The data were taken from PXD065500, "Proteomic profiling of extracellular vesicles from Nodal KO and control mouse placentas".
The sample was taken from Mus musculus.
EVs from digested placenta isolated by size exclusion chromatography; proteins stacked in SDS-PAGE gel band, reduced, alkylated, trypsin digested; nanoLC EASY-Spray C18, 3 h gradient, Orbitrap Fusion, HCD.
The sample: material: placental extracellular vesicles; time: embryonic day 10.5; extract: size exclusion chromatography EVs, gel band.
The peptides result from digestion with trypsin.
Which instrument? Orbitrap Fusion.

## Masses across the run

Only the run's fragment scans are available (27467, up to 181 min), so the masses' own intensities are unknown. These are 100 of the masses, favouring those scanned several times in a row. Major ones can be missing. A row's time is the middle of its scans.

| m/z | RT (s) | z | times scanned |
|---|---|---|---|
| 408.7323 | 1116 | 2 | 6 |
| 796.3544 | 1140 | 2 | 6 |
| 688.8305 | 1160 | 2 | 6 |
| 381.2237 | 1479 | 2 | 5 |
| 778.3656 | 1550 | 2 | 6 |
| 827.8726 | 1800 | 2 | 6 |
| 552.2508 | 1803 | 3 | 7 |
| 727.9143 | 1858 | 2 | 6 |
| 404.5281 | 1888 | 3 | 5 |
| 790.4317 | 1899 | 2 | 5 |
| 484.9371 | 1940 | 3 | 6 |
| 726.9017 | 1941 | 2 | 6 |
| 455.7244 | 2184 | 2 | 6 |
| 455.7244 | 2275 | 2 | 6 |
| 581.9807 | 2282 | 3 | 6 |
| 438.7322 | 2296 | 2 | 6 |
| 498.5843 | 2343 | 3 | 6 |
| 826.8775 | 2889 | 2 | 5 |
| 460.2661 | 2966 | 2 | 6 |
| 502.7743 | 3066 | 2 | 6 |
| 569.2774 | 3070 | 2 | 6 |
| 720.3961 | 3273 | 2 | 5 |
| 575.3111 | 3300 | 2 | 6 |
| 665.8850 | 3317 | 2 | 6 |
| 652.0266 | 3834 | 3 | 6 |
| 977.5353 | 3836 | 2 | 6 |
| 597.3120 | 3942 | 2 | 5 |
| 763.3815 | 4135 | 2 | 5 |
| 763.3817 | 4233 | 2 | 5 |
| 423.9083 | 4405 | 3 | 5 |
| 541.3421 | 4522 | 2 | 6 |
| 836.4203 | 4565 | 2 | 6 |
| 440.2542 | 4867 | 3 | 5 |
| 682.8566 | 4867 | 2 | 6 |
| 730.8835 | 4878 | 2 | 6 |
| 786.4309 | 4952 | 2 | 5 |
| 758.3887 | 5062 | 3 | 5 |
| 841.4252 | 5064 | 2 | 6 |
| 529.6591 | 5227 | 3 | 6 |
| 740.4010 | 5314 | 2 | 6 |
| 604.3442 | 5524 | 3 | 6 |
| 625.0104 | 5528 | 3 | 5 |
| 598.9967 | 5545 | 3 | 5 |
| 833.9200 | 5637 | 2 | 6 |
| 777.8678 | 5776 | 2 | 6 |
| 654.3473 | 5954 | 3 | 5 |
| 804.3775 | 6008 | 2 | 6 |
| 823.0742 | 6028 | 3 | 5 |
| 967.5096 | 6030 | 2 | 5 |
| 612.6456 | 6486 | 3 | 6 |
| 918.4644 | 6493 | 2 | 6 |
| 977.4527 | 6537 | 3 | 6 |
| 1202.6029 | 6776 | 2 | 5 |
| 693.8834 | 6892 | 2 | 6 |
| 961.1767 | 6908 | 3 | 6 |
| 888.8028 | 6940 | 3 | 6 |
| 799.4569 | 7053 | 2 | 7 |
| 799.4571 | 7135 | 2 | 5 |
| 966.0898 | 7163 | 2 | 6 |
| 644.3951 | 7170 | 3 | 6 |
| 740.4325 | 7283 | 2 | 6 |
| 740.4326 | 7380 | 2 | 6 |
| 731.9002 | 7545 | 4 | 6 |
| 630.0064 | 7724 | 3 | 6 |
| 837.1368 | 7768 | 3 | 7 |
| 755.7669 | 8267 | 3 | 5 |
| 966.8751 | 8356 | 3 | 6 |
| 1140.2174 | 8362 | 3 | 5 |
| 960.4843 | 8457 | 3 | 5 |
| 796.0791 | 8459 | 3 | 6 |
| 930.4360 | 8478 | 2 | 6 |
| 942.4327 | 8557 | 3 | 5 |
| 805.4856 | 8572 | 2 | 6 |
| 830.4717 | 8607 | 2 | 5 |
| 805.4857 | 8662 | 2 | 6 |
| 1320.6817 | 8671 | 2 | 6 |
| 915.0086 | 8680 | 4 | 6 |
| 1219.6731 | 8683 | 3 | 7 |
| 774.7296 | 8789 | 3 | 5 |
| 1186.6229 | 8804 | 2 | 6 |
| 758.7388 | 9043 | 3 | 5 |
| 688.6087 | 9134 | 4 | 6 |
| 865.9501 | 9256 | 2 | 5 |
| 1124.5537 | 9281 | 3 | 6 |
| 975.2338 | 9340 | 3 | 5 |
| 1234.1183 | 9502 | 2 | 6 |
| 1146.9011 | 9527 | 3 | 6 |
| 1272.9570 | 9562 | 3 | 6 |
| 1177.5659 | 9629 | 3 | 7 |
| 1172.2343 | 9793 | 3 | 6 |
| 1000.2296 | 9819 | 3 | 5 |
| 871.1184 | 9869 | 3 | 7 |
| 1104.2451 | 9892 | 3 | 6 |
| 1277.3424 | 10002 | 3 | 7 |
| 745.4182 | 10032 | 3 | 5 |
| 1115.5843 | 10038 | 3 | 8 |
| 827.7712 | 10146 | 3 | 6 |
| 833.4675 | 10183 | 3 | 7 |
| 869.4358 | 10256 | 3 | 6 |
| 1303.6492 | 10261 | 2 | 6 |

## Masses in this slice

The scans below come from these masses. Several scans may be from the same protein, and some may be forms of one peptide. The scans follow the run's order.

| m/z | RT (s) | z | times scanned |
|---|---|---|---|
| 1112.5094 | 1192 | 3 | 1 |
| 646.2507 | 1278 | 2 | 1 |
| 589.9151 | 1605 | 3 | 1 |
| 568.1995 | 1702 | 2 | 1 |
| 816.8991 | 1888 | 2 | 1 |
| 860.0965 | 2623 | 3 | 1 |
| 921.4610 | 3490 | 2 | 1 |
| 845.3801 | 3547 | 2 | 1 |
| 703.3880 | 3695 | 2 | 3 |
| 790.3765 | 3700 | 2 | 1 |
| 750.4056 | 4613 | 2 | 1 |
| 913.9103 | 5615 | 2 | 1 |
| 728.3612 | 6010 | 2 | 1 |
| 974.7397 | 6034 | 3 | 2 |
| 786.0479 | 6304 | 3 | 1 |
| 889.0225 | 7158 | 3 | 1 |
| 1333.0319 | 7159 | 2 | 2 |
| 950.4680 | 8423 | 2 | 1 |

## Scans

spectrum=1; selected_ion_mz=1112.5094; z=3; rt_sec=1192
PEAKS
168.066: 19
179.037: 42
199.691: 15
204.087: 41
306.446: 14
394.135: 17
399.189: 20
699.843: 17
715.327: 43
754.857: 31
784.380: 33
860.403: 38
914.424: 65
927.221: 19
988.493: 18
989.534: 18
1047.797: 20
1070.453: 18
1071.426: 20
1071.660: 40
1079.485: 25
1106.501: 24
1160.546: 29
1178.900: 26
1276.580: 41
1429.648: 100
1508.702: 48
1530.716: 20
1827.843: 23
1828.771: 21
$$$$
Matched peaks: y7+ 860.40; y8+ +K 988.49; y10+ +GD 1160.55; y13+ +PGD 1429.65; y13++ 715.33; y14+ +T 1530.72; y17+ +PEA 1827.84; y17++ 914.42; y25++ 1276.58; b7+ 784.38; b15+ 1508.70; b15++ 754.86; b22-H2O++ 1079.49; precursor-H2O+++ 1106.50; internal PEAT 399.19
Top candidate: VPQESKDPAEGNGAQPEATPGDGDKPEETQEK
ID confidence: 0.60
Not ruled out: none
Source protein: Neutral alpha-glucosidase AB (Ganab, Q8BHN3), if the peptide is right

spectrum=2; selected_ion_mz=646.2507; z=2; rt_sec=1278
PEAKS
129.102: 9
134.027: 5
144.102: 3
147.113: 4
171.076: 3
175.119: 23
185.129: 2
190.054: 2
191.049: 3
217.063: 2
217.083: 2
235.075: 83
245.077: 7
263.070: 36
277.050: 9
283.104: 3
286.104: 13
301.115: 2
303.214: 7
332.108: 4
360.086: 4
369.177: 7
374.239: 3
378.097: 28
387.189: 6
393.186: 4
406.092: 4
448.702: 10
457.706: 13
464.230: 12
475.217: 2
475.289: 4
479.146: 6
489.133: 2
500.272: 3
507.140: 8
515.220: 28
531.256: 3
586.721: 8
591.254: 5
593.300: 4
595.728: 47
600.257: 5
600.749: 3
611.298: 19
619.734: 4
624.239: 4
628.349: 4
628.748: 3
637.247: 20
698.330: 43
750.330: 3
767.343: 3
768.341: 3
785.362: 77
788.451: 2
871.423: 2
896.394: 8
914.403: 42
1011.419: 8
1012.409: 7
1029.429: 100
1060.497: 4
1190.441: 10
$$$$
Matched peaks: y1+ +R 175.12; y2+ +K 303.21; y3+ +C[+58.0055] 464.23; y4+ +F 611.30; y5+ +S 698.33; y6+ +S 785.36; y6++ 393.19; y7+ +E 914.40; y7++ 457.71; y8+ +D 1029.43; y8++ 515.22; y9+ +C[+58.0055] 1190.44; y9++ 595.73; b2+ +TC[+58.0055] 263.07; b3+ +D 378.10; b4+ +E 507.14; y6-NH3+ 768.34; y7-H2O+ 896.39; y7-H2O++ 448.70; y8-H2O+ 1011.42; y8-NH3+ 1012.41; y9-H2O++ 586.72; b3-H2O+ 360.09; b4-H2O+ 489.13; a2+ 235.08; a4+ 479.15; precursor-H2O++ 637.25; internal ES 217.08; internal DE 245.08; internal C[+58.0055]D 277.05; internal DES 332.11; internal C[+58.0055]DE 406.09
Top candidate: TC[+58.0055]DESSFC[+58.0055]KR
ID confidence: 0.90
Not ruled out: none
Source protein: Neutral alpha-glucosidase AB (Ganab, Q8BHN3)

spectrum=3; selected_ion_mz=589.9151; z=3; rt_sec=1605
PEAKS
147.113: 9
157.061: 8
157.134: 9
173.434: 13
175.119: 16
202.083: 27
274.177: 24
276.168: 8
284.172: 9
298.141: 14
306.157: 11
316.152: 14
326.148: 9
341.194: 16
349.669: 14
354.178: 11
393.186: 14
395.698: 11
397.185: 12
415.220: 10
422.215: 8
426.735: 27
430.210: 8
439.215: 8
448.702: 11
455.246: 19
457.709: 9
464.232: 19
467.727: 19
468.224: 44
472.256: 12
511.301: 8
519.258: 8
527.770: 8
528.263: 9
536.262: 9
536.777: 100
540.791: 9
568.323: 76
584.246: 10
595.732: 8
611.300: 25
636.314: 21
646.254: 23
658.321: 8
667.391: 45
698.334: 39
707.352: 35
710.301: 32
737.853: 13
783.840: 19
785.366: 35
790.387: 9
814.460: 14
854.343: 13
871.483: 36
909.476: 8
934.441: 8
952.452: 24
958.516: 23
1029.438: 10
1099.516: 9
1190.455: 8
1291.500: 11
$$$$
Against scan 2, the neutral mass is about 476.24 Da heavier. The peaks in common include that scan's y4+, y5+, y6+, y6++, y7++, y8+, y9+ and y9++. Shifted by that mass: scan 2's b3+ to 854.34 (b7+ here).
Matched peaks: y1+ +R 175.12; y3+ +C[+58.0055]K 464.23; y4+ +F 611.30; y4++ 306.16; y5+ +S 698.33; y5++ 349.67; y6+ +S 785.37; y6++ 393.19; y7++ +E 457.71; y8+ +D 1029.44; y9+ +C[+58.0055] 1190.46; y9++ 595.73; y10+ +T 1291.50; y10++ 646.25; y11++ +K 710.30; y12++ +F 783.84; b2+ +SN 202.08; b7+ 854.34; y7-H2O++ 448.70; precursor-NH3+++ 584.25
Top candidate: SNFKTC[+58.0055]DESSFC[+58.0055]KR
ID confidence: 0.90
Not ruled out: none
Source protein: Neutral alpha-glucosidase AB (Ganab, Q8BHN3)
Likely co-fragmented peptide: TSHAAPAATSGFVGAVGHK [z=3] - y1+ 147.11; y2+ 284.17; b3+ 326.15; y3+ 341.19; b4+ 397.19; b5+ 468.22; y5+ 511.30; y6+ 568.32; b7+ 636.31; y7+ 667.39; b8+ 707.35; y8+ 814.46; y9+ 871.48; b11+ 952.45; y10+ 958.52; b12+ 1099.52

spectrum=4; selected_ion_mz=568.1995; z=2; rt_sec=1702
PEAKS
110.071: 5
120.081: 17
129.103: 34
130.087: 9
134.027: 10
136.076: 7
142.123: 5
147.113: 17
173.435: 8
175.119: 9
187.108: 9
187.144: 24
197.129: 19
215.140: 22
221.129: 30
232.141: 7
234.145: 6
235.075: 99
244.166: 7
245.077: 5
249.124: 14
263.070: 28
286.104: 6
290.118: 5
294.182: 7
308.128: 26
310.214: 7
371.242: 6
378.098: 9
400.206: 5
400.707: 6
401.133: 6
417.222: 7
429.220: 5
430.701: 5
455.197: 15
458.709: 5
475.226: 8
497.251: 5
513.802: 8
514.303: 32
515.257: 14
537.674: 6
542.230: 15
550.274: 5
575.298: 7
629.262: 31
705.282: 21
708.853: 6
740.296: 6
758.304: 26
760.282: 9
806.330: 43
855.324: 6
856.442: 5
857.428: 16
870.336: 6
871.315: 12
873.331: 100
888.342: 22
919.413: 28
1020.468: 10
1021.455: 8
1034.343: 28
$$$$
Relative to scan 2, the neutral mass is about 156.10 Da lighter. Recurring here: scan 2's b2+ and b3+. Moved by the same mass: that scan's y2+ to 147.11 (y1+ here), y3+ to 308.13 (y2+ here), y4+ to 455.20 (y3+ here), y5+ to 542.23 (y4+ here), y6+ to 629.26 (y5+ here).
Matched peaks: y1+ +K 147.11; y2+ +C[+58.0055] 308.13; y3+ +F 455.20; y4+ +S 542.23; y5+ +S 629.26; y6+ +E 758.30; y7+ +D 873.33; y8+ +C[+58.0055] 1034.34; b2+ +TC[+58.0055] 263.07; b3+ +D 378.10; y1-H2O+ 129.10; y1-NH3+ 130.09; y2-H2O+ 290.12; y6-H2O+ 740.30; y7-H2O+ 855.32; a2+ 235.08; internal DE 245.08; imm(F) 120.08
Top candidate: TC[+58.0055]DESSFC[+58.0055]K
ID confidence: 0.90
Not ruled out: none
Source protein: Neutral alpha-glucosidase AB (Ganab, Q8BHN3)

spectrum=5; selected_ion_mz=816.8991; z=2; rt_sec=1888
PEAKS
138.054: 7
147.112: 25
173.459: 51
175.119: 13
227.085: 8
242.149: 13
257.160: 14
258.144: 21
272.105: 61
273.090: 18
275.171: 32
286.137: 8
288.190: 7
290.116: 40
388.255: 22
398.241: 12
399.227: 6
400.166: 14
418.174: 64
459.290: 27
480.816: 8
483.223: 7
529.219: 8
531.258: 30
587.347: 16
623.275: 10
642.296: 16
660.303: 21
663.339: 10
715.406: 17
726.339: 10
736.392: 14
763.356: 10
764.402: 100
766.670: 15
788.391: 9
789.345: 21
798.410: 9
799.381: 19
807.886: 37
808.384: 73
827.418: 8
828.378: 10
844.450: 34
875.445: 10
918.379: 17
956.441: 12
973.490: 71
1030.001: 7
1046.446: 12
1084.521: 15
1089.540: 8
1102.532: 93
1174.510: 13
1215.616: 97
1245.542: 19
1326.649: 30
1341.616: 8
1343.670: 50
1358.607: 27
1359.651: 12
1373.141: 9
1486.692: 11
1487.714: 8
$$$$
Matched peaks: y1+ +K 147.11; y2+ +Q 275.17; y3+ +L 388.26; y4+ +A 459.29; y5+ +Q 587.35; y6+ +Q 715.41; y7+ +E 844.45; y8+ +E 973.49; y9+ +E 1102.53; y10+ +L 1215.62; y11+ +Q 1343.67; y12++ +K 736.39; b2+ +C[+58.0055]K 290.12; b3+ +Q 418.17; b4+ +L 531.26; b5+ +E 660.30; b6+ +E 789.35; b7+ +E 918.38; b8+ +Q 1046.45; b9+ +Q 1174.51; b10+ +A 1245.54; b10++ 623.28; b11+ +L 1358.61; b12+ +Q 1486.69; y2-H2O+ 257.16; y2-NH3+ 258.14; y7-NH3+ 827.42; y9-H2O+ 1084.52; y11-NH3+ 1326.65; y11-H2O++ 663.34; b2-H2O+ 272.11; b2-NH3+ 273.09; b3-H2O+ 400.17; b5-H2O+ 642.30; b11-NH3+ 1341.62; precursor-H2O++ 807.89; precursor-NH3++ 808.38; internal QL 242.15; b12+ iso1 1487.71
Top candidate: C[+58.0055]KQLEEEQQALQK
ID confidence: 0.90
Not ruled out: none
Source protein: Tropomyosin beta chain (Tpm2, P58774)

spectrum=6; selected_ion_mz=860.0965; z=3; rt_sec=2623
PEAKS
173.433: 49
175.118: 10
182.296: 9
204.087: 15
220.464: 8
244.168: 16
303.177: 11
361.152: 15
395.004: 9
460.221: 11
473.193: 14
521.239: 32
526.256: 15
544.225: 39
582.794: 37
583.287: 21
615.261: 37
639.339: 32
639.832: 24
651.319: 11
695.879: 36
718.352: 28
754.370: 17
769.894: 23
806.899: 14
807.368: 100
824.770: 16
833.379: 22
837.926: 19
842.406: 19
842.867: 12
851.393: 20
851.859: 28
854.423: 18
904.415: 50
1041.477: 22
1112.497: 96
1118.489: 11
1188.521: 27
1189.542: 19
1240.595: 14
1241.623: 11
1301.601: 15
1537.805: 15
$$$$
Matched peaks: y1+ +R 175.12; y2+ +Q 303.18; y6+ 718.35; y7+ +D 833.38; y8+ +A 904.42; y9+ +H 1041.48; y9++ 521.24; y10+ +F 1188.52; y11+ +L 1301.60; y11++ 651.32; b10++ 526.26; b11++ +L 582.79; b12++ +I 639.34; b13++ +L 695.88; b14+ +F 1537.81; b15++ +H 837.93; a3+ 244.17; precursor-NH3+++ 854.42; b11++ iso1 583.29; b12++ iso1 639.83; y10+ iso1 1189.54
Top candidate: TAVGHDREGQLILFHADGQTEQR
ID confidence: 0.90
Not ruled out: none
Source protein: N-acetylglucosamine-1-phosphodiester alpha-N-acetylglucosaminidase (Nagpa, Q8BJ48)

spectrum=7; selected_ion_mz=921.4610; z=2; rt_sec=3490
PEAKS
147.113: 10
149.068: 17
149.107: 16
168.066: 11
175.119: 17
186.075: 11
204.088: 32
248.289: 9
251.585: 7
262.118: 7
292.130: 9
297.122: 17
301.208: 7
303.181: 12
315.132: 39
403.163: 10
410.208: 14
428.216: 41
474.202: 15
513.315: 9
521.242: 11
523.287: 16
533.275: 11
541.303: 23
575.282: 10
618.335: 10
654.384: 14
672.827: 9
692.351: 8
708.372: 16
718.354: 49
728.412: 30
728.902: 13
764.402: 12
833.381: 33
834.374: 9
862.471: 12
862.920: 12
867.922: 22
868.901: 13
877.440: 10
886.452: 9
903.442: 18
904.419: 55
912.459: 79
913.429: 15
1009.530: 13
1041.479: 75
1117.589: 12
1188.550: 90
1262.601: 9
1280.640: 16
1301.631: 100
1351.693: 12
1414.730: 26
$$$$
Relative to scan 6, the neutral mass is about 736.36 Da lighter. Shared peaks include that scan's y1+, y2+, y6+, y7+, y8+, y9+ and y9++.
Matched peaks: y1+ +R 175.12; y2+ +Q 303.18; y4+ +TE 533.28; y6+ +GQ 718.35; y7+ +D 833.38; y8+ +A 904.42; y9+ +H 1041.48; y9++ 521.24; y10+ +F 1188.55; y11+ +L 1301.63; y12+ +I 1414.73; y13++ +L 764.40; b3+ +EGQ 315.13; b4+ +L 428.22; b5+ +I 541.30; b6+ +L 654.38; b3-H2O+ 297.12; b4-H2O+ 410.21; b5-H2O+ 523.29; a5+ 513.32; precursor-H2O++ 912.46; y7+ iso1 834.37
Top candidate: EGQLILFHADGQTEQR
ID confidence: 0.99
Not ruled out: none
Source protein: N-acetylglucosamine-1-phosphodiester alpha-N-acetylglucosaminidase (Nagpa, Q8BJ48)

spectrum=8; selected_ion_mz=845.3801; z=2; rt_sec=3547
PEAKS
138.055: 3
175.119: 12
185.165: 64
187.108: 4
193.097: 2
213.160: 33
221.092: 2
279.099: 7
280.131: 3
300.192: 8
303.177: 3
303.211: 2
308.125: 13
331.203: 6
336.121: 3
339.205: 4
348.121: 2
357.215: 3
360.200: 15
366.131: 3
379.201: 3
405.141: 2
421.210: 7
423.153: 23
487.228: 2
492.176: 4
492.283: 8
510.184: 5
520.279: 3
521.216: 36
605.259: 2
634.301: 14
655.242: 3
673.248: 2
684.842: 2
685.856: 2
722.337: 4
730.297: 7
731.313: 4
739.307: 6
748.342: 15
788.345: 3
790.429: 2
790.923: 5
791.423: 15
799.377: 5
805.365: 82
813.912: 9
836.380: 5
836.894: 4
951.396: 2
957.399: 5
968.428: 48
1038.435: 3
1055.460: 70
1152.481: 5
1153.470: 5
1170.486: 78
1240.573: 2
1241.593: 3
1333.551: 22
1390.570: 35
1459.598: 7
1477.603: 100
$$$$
Matched peaks: y1+ +R 175.12; y2+ +Q 303.18; y3+ +G 360.20; y4+ +C[+58.0055] 521.22; y5+ +I 634.30; y6+ +N 748.34; y7+ +G 805.37; y8+ +Y 968.43; y9+ +S 1055.46; y10+ +D 1170.49; y11+ +Y 1333.55; y12+ +G 1390.57; y13+ +S 1477.60; y13++ 739.31; b2+ +LV 213.16; b3+ +S 300.19; b4+ +G 357.22; b5+ +Y 520.28; b7+ +DS 722.34; y6-NH3+ 731.31; y7-NH3+ 788.35; y8-NH3+ 951.40; y10-NH3+ 1153.47; y13-H2O+ 1459.60; y13-H2O++ 730.30; b4-H2O+ 339.21; a2+ 185.17; a5+ 492.28; precursor-H2O++ 836.38; internal VS 187.11; internal GY-CO 193.10; internal GY 221.09; internal YD 279.10; internal SGY 308.13; internal GYD 336.12; internal YDS-H2O 348.12; internal YDS 366.13; internal SGYD 423.15; precursor-H2O++ iso1 836.89
Top candidate: LVSGYDSYGNIC[+58.0055]GQR
ID confidence: 0.90
Not ruled out: none
Source protein: Choline transporter-like protein 1 (Slc44a1, Q6X893)

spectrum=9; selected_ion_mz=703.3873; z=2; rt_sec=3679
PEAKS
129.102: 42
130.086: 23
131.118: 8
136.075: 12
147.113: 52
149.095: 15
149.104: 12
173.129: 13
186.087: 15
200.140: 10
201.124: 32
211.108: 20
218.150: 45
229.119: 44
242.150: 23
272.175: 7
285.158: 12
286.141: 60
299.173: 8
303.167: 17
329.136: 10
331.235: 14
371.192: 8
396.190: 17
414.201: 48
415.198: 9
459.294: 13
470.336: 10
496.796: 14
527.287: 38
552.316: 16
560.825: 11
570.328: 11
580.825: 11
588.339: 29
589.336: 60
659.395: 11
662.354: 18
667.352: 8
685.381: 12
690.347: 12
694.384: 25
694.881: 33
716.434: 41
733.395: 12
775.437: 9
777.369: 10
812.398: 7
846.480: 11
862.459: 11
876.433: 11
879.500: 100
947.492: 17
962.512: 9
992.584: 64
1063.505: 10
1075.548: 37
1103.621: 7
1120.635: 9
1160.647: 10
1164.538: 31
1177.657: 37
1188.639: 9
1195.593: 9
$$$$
Matched peaks: y1+ +K 147.11; y3+ +AL 331.24; y10+ 1120.64; y10++ 560.83; y11+ +G 1177.66; y11++ 589.34; b2+ +DL 229.12; b3+ +G 286.14; b10+ 1075.55; y1-H2O+ 129.10; y1-NH3+ 130.09; y10-NH3+ 1103.62; y10-NH3++ 552.32; y11-NH3+ 1160.65; y11-NH3++ 580.83; b2-H2O+ 211.11; a2+ 201.12; precursor-H2O++ 694.38; precursor-NH3++ 694.88; internal QVA 299.17
Top candidate: DLGKFQVATDALK
ID confidence: 0.70
Not ruled out: DLGKFQVATDLAK (0.20)
Source protein: Nuclear mitotic apparatus protein 1 (Numa1, E9Q7G0), if the peptide is right

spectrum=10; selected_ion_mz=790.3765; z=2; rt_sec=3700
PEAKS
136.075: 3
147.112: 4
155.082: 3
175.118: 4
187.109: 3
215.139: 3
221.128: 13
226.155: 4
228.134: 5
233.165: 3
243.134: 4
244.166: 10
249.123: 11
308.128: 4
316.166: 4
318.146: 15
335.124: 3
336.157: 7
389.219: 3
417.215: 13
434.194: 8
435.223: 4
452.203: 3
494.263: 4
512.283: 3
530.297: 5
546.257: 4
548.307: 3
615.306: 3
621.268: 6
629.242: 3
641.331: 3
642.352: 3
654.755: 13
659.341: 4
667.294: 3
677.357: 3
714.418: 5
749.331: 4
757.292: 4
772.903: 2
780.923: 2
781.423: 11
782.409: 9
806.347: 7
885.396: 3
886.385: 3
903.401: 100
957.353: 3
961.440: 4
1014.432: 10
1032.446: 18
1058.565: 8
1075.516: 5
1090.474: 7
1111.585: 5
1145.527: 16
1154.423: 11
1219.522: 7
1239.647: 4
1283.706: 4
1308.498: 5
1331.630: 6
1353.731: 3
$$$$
Matched peaks: y1+ +K 147.11; y6+ 621.27; y8+ +GA 749.33; y9+ +G 806.35; y10+ +P 903.40; y10++ 452.20; y11+ +E 1032.45; y12+ +L 1145.53; y14+ +SV 1331.63; b2+ +TF 249.12; b3+ +S 336.16; b4+ +V 435.22; b5+ +L 548.31; b6+ +E 677.36; y10-NH3+ 886.39; y11-H2O+ 1014.43; b3-H2O+ 318.15; b4-H2O+ 417.22; b5-H2O+ 530.30; b6-H2O+ 659.34; a2+ 221.13; internal PG 155.08; internal SV 187.11; internal LE-CO 215.14; internal LE 243.13
Top candidate: TFSVLEPGGAGGC[+58.0055]AQK
ID confidence: 0.90
Not ruled out: none
Source protein: N-acetylglucosamine-1-phosphodiester alpha-N-acetylglucosaminidase (Nagpa, Q8BJ48)

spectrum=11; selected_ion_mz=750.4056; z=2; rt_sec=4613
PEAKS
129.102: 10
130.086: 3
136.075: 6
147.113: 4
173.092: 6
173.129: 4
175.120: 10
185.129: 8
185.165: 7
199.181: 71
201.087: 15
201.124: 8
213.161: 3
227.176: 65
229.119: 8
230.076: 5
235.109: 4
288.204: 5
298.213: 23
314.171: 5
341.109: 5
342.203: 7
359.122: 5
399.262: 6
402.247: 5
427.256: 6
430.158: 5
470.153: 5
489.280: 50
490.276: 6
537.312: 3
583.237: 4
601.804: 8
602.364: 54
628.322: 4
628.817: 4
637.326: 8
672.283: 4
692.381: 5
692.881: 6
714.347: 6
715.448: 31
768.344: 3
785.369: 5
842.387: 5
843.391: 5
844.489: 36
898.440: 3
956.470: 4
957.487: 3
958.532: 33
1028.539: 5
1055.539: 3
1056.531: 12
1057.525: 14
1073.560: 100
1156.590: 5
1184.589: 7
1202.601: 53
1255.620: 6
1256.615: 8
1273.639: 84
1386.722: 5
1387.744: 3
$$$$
Matched peaks: y1+ +R 175.12; y2+ +I 288.20; y6+ 602.36
Top candidate: AGAREGAERGVSAIR
ID confidence: 0.90
Not ruled out: none
Source protein: Apolipoprotein E (Apoe, P08226)

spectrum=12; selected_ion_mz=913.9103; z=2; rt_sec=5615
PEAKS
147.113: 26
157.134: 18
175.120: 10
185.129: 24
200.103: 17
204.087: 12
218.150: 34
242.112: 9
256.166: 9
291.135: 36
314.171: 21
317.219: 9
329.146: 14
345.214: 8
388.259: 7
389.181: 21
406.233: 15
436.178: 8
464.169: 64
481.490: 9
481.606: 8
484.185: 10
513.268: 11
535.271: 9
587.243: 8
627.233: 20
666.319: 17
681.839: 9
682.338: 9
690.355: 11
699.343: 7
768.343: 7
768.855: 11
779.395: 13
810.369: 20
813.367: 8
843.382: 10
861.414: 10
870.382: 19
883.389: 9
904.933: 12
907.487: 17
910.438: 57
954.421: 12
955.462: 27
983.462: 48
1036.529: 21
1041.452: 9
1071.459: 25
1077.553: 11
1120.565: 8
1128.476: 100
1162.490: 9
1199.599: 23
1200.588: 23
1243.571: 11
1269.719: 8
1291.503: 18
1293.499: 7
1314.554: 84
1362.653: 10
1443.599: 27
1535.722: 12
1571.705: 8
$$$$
Matched peaks: y1+ +K 147.11; y2+ +A 218.15; y4+ +TS 406.23; y5+ +E 535.27; y6+ +M 666.32; y8+ +PF 910.44; y9+ +C[+58.0055] 1071.46; y10+ +G 1128.48; y11+ +W 1314.55; y12+ +E 1443.60; b2+ +AL 185.13; b3+ +A 256.17; b5+ +QE 513.27; b6+ +W 699.34; a2+ 157.13; internal AQ 200.10; internal AQE 329.15
Top candidate: ALAQEWGC[+58.0055]PFMETSAK
ID confidence: 0.90
Not ruled out: none
Source protein: Ras-related protein Rap-2c (Rap2c, Q8BU31)

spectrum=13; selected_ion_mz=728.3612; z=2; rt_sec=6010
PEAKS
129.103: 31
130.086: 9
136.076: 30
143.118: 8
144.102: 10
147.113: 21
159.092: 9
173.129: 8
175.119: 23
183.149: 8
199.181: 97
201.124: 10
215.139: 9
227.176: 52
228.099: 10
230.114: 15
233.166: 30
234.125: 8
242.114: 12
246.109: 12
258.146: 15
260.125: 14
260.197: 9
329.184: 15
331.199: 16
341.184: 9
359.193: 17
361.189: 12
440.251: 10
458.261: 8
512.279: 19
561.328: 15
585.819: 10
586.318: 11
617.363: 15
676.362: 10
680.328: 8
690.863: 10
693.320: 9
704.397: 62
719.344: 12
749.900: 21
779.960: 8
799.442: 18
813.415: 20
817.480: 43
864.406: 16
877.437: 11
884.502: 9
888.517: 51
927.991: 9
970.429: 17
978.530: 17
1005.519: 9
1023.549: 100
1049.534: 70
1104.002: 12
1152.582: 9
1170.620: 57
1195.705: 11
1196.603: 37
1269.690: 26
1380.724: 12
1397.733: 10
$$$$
Matched peaks: y1+ +R 175.12; y5+ 617.36; y6+ +S 704.40; y7+ +L 817.48; y8+ +A 888.52; y9+ +C[+58.0055] 1049.53; y10+ +F 1196.60; b3+ +TGT 260.13; b3-H2O+ 242.11
Top candidate: TGTFC[+58.0055]ALSTVLER
ID confidence: 0.90
Not ruled out: none
Source protein: Receptor-type tyrosine-protein phosphatase alpha (Ptpra, P18052)
Likely co-fragmented peptide: LLTSGIVTQVFPLHDTEALK [z=3] - y1+ 147.11; b2+ 227.18; y2+ 260.20; y5+ 561.33; y6+ 676.36; y7+ 813.42; y9+ 1023.55; y10+ 1170.62; y11+ 1269.69; y12+ 1397.73

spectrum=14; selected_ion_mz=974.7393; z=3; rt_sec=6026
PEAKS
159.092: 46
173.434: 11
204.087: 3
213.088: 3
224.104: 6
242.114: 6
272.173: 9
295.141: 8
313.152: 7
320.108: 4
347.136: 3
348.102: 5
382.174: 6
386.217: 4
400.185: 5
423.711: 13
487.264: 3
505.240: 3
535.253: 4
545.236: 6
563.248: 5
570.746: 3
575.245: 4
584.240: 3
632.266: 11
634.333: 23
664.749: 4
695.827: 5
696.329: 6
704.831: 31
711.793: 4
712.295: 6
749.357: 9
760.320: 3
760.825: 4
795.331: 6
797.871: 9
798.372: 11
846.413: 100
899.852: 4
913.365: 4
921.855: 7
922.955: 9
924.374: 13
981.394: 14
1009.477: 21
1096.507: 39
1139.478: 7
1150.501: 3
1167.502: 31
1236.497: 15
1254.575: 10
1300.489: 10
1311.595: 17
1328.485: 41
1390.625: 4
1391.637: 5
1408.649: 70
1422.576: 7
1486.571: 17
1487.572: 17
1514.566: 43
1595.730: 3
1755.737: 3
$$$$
Matched peaks: y2+ +PR 272.17; y3+ +N 386.22; y4+ +T 487.26; y5+ +F 634.33; y6+ +D 749.36; y7+ +P 846.41; y7++ 423.71; y8+ +Y 1009.48; y8++ 505.24; y9+ +S 1096.51; y11+ +SA 1254.58; y12+ +G 1311.60; y13+ +P 1408.65; y13++ 704.83; y14++ +W 797.87; b6+ 632.27; b7+ +Y 795.33; b8+ +E 924.37; b9+ +G 981.39; b10++ +W 584.24; b11+ +C[+58.0055] 1328.49; b11++ 664.75; b12+ +W 1514.57; y13-NH3+ 1391.64; y13-H2O++ 695.83; a11+ 1300.49; a12+ 1486.57; internal PD 213.09; internal PGS-H2O 224.10; internal PGS 242.11; internal TNP-H2O 295.14; internal TNP 313.15; internal WC[+58.0055]-CO 320.11; internal WC[+58.0055] 348.10; internal PGSAS 400.19; internal PGSASY 563.25; internal PDFTN 575.25; imm(W) 159.09; y13-H2O++ iso1 696.33; y14++ iso1 798.37; a12+ iso1 1487.57
Top candidate: TRDGSDYEGWC[+58.0055]WPGSASYPDFTNPR
ID confidence: 0.90
Not ruled out: none
Source protein: Neutral alpha-glucosidase AB (Ganab, Q8BHN3)

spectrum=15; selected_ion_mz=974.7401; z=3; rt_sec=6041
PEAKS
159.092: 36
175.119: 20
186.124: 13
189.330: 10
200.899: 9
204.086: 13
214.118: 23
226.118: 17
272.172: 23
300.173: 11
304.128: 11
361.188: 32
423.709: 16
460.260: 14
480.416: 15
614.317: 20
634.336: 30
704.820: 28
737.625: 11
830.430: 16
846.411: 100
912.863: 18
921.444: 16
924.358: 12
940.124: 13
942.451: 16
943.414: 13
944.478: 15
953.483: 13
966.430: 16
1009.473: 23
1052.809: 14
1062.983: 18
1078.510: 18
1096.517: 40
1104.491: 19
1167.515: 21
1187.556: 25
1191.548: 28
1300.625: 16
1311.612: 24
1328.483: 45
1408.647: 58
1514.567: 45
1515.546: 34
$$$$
Same precursor as scan 14 and at about the same time. Recurring here: that scan's y5+, y7+, y7++, y8+, y9+, y12+, y13+ and y13++.
Matched peaks: y1+ +R 175.12; y2+ +P 272.17; y5+ +FTN 634.34; y7+ +PD 846.41; y7++ 423.71; y8+ +Y 1009.47; y9+ +S 1096.52; y12+ +GSA 1311.61; y13+ +P 1408.65; y13++ 704.82; b8+ 924.36; b11+ +GWC[+58.0055] 1328.48; b12+ +W 1514.57; y9-H2O+ 1078.51; imm(W) 159.09; b12+ iso1 1515.55
Top candidate: TRDGSDYEGWC[+58.0055]WPGSASYPDFTNPR
ID confidence: 0.90
Not ruled out: none
Source protein: Neutral alpha-glucosidase AB (Ganab, Q8BHN3)

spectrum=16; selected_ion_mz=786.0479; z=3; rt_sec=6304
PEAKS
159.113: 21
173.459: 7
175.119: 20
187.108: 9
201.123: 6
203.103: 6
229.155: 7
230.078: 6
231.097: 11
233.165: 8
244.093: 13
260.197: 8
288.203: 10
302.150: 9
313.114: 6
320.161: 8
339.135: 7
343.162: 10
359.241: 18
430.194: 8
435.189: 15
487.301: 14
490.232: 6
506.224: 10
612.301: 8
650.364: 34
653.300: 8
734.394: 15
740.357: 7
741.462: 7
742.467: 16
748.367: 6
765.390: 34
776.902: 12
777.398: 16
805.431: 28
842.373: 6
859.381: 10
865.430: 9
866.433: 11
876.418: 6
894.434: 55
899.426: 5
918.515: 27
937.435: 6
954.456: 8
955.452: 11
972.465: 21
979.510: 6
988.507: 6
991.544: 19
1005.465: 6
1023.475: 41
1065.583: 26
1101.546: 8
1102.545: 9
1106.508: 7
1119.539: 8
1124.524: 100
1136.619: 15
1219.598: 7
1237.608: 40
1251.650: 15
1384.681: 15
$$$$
Matched peaks: no ion series assigned
Top candidate: no reliable match

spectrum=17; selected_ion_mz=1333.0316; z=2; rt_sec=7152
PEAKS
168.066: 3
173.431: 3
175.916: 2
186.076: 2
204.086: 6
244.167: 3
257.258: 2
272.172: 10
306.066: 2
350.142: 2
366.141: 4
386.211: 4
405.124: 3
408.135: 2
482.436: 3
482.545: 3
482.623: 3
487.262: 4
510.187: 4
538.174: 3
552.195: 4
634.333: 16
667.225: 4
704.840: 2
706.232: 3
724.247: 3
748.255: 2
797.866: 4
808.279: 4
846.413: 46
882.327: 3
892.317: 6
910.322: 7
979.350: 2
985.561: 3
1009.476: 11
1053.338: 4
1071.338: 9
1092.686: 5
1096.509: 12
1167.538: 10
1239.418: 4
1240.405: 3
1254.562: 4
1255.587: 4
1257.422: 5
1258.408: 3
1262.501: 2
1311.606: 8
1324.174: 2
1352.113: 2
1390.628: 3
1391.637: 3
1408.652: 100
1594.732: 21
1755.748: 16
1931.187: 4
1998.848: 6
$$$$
Compared with scan 14, the neutral mass is about 257.15 Da lighter. Shared peaks include that scan's y5+, y7+, y8+, y9+, y11+, y12+, y13+ and y14++. Moved by the same mass: scan 14's b7+ to 538.17 (b5+ here), b8+ to 667.23 (b6+ here), b9+ to 724.25 (b7+ here), b11+ to 1071.34 (b9+ here), b12+ to 1257.42 (b10+ here).
Matched peaks: y2+ +PR 272.17; y3+ +N 386.21; y4+ +T 487.26; y5+ +F 634.33; y7+ +PD 846.41; y8+ +Y 1009.48; y9+ +S 1096.51; y10+ +A 1167.54; y11+ +S 1254.56; y12+ +G 1311.61; y13+ +P 1408.65; y14+ +W 1594.73; y14++ 797.87; y15+ +C[+58.0055] 1755.75; y17+ +GW 1998.85; b5+ 538.17; b6+ +E 667.23; b7+ +G 724.25; b8+ +W 910.32; b9+ +C[+58.0055] 1071.34; b10+ +W 1257.42; y13-H2O+ 1390.63; y13-NH3+ 1391.64; b7-H2O+ 706.23; b8-H2O+ 892.32; b9-H2O+ 1053.34; b10-H2O+ 1239.42; a5+ 510.19; a8+ 882.33; internal GWC[+58.0055] 405.12; internal DYE 408.14; b10-H2O+ iso1 1240.41; y11+ iso1 1255.59; b10+ iso1 1258.41
Top candidate: DGSDYEGWC[+58.0055]WPGSASYPDFTNPR
ID confidence: 0.90
Not ruled out: none
Source protein: Neutral alpha-glucosidase AB (Ganab, Q8BHN3)

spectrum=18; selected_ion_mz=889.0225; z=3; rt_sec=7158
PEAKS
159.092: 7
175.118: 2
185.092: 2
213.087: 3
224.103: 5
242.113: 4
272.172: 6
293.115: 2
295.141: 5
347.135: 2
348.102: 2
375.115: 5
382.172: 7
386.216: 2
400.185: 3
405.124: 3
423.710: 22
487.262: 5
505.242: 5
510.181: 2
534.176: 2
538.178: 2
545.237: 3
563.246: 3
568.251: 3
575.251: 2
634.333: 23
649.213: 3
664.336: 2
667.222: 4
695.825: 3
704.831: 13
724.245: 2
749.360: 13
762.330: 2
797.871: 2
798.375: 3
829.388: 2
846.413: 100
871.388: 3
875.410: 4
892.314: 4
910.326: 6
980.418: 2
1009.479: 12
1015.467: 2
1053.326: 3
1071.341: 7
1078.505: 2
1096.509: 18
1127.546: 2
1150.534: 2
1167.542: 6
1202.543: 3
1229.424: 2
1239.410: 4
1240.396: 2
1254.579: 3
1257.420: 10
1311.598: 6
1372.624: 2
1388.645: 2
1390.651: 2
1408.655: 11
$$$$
Same neutral mass as scan 17, at another charge and at about the same time. The peaks in common include scan 17's y7+, y8+, y9+, y10+, y11+, y12+, y13+ and y14++.
Matched peaks: y1+ +R 175.12; y2+ +P 272.17; y3+ +N 386.22; y4+ +T 487.26; y5+ +F 634.33; y6+ +D 749.36; y7+ +P 846.41; y7++ 423.71; y8+ +Y 1009.48; y8++ 505.24; y9+ +S 1096.51; y10+ +A 1167.54; y11+ +S 1254.58; y12+ +G 1311.60; y13+ +P 1408.66; y13++ 704.83; y14++ +W 797.87; b4+ 375.12; b5+ +Y 538.18; b6+ +E 667.22; b7+ +G 724.25; b8+ +W 910.33; b9+ +C[+58.0055] 1071.34; b10+ +W 1257.42; y7-NH3+ 829.39; y9-H2O+ 1078.51; y13-H2O+ 1390.65; y13-H2O++ 695.83; b6-H2O+ 649.21; b8-H2O+ 892.31; b9-H2O+ 1053.33; b10-H2O+ 1239.41; a5+ 510.18; a10+ 1229.42; internal PD-CO 185.09; internal PD 213.09; internal PGS-H2O 224.10; internal PGS 242.11; internal YE 293.12; internal WC[+58.0055] 348.10; internal PGSAS 400.19; internal GWC[+58.0055] 405.12; internal WC[+58.0055]W 534.18; internal PGSASY 563.25; internal PDFTN 575.25; imm(W) 159.09; y14++ iso1 798.38; b10-H2O+ iso1 1240.40
Top candidate: DGSDYEGWC[+58.0055]WPGSASYPDFTNPR
ID confidence: 0.90
Not ruled out: none
Source protein: Neutral alpha-glucosidase AB (Ganab, Q8BHN3)

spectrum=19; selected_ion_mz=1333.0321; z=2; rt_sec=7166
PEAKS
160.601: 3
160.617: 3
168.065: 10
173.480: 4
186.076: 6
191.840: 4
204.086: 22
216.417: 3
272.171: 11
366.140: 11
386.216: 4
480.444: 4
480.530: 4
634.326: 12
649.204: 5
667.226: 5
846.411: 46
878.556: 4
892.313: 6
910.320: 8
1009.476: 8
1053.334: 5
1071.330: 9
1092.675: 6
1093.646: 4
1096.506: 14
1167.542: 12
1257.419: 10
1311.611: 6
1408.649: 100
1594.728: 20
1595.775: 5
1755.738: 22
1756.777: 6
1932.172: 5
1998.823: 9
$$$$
The same precursor as scan 17 and at about the same time. The peaks in common include that scan's y8+, y9+, y10+, y12+, y13+, y14+, y15+ and y17+.
Matched peaks: y2+ +PR 272.17; y3+ +N 386.22; y5+ +FT 634.33; y7+ +PD 846.41; y8+ +Y 1009.48; y9+ +S 1096.51; y10+ +A 1167.54; y12+ +GS 1311.61; y13+ +P 1408.65; y14+ +W 1594.73; y15+ +C[+58.0055] 1755.74; y17+ +GW 1998.82; b6+ 667.23; b8+ +GW 910.32; b9+ +C[+58.0055] 1071.33; b10+ +W 1257.42; b6-H2O+ 649.20; b8-H2O+ 892.31; b9-H2O+ 1053.33
Top candidate: DGSDYEGWC[+58.0055]WPGSASYPDFTNPR
ID confidence: 0.90
Not ruled out: none
Source protein: Neutral alpha-glucosidase AB (Ganab, Q8BHN3)

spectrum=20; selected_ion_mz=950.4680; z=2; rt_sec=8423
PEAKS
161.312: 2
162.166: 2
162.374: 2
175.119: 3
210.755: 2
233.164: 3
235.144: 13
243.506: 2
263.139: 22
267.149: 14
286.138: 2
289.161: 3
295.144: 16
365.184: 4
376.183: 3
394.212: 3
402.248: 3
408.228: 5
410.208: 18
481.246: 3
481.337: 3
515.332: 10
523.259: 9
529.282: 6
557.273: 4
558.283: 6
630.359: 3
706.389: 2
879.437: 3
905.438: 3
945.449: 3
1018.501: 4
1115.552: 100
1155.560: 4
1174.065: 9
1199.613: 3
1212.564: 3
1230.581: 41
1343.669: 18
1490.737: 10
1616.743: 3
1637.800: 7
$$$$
Matched peaks: y1+ +R 175.12; y2+ +N 289.16; y3+ +I 402.25; y4+ +L 515.33; y5+ +D 630.36; y8+ +C[+58.0055]NL 1018.50; y9+ +P 1115.55; y9++ 558.28; y10+ +D 1230.58; y11+ +L 1343.67; y12+ +F 1490.74; y13+ +F 1637.80; b2+ +YV 263.14; b3+ +F 410.21; b4+ +F 557.27; y10-H2O+ 1212.56; a2+ 235.14; a4+ 529.28; internal FF-CO 267.15; internal FF 295.14; internal FLD 376.18; internal VFF 394.21; internal FFL 408.23; internal FFLD 523.26
Top candidate: YVFFLDPC[+58.0055]NLDLINR
ID confidence: 0.90
Not ruled out: none
Source protein: Choline transporter-like protein 1 (Slc44a1, Q6X893)

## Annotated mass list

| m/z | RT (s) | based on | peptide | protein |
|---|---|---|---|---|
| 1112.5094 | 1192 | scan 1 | VPQESKDPAEGNGAQPEATPGDGDKPEETQEK (uncertain) | Ganab, if the peptide is right |
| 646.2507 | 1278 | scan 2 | TC[+58.0055]DESSFC[+58.0055]KR | Ganab |
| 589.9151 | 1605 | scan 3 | SNFKTC[+58.0055]DESSFC[+58.0055]KR | Ganab |
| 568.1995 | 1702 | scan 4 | TC[+58.0055]DESSFC[+58.0055]K | Ganab |
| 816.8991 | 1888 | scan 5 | C[+58.0055]KQLEEEQQALQK | Tpm2 |
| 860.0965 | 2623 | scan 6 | TAVGHDREGQLILFHADGQTEQR | Nagpa |
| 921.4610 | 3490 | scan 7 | EGQLILFHADGQTEQR | Nagpa |
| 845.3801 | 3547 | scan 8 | LVSGYDSYGNIC[+58.0055]GQR | Slc44a1 |
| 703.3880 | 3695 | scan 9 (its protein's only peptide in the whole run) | DLGKFQVATDALK (uncertain) | Numa1, if the peptide is right (rests on one peptide) |
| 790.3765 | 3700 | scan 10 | TFSVLEPGGAGGC[+58.0055]AQK | Nagpa |
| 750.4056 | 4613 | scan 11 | AGAREGAERGVSAIR | Apoe |
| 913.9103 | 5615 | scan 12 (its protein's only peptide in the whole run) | ALAQEWGC[+58.0055]PFMETSAK | Rap2c (rests on one peptide) |
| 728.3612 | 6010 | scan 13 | TGTFC[+58.0055]ALSTVLER | Ptpra |
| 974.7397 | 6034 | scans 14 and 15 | TRDGSDYEGWC[+58.0055]WPGSASYPDFTNPR | Ganab |
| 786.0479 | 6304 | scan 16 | no label | - |
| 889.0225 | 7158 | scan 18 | DGSDYEGWC[+58.0055]WPGSASYPDFTNPR | Ganab |
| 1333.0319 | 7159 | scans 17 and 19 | DGSDYEGWC[+58.0055]WPGSASYPDFTNPR | Ganab |
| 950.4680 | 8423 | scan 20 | YVFFLDPC[+58.0055]NLDLINR | Slc44a1 |

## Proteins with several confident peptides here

- Scans 2, 3, 4, 14, 15, 17, 18 and 19: 5 peptides of Neutral alpha-glucosidase AB (Ganab, Q8BHN3). These scans cover residues 36-49 and 492-516 of its 944 residues. Scan 1 may belong here too.
- Scans 6, 7 and 10: 3 peptides of N-acetylglucosamine-1-phosphodiester alpha-N-acetylglucosaminidase (Nagpa, Q8BJ48). These scans cover residues 104-119 and 242-264 of its 517 residues.
- Scans 8 and 20: 2 peptides of Choline transporter-like protein 1 (Slc44a1, Q6X893). These scans cover residues 57-71 and 90-104 of its 653 residues.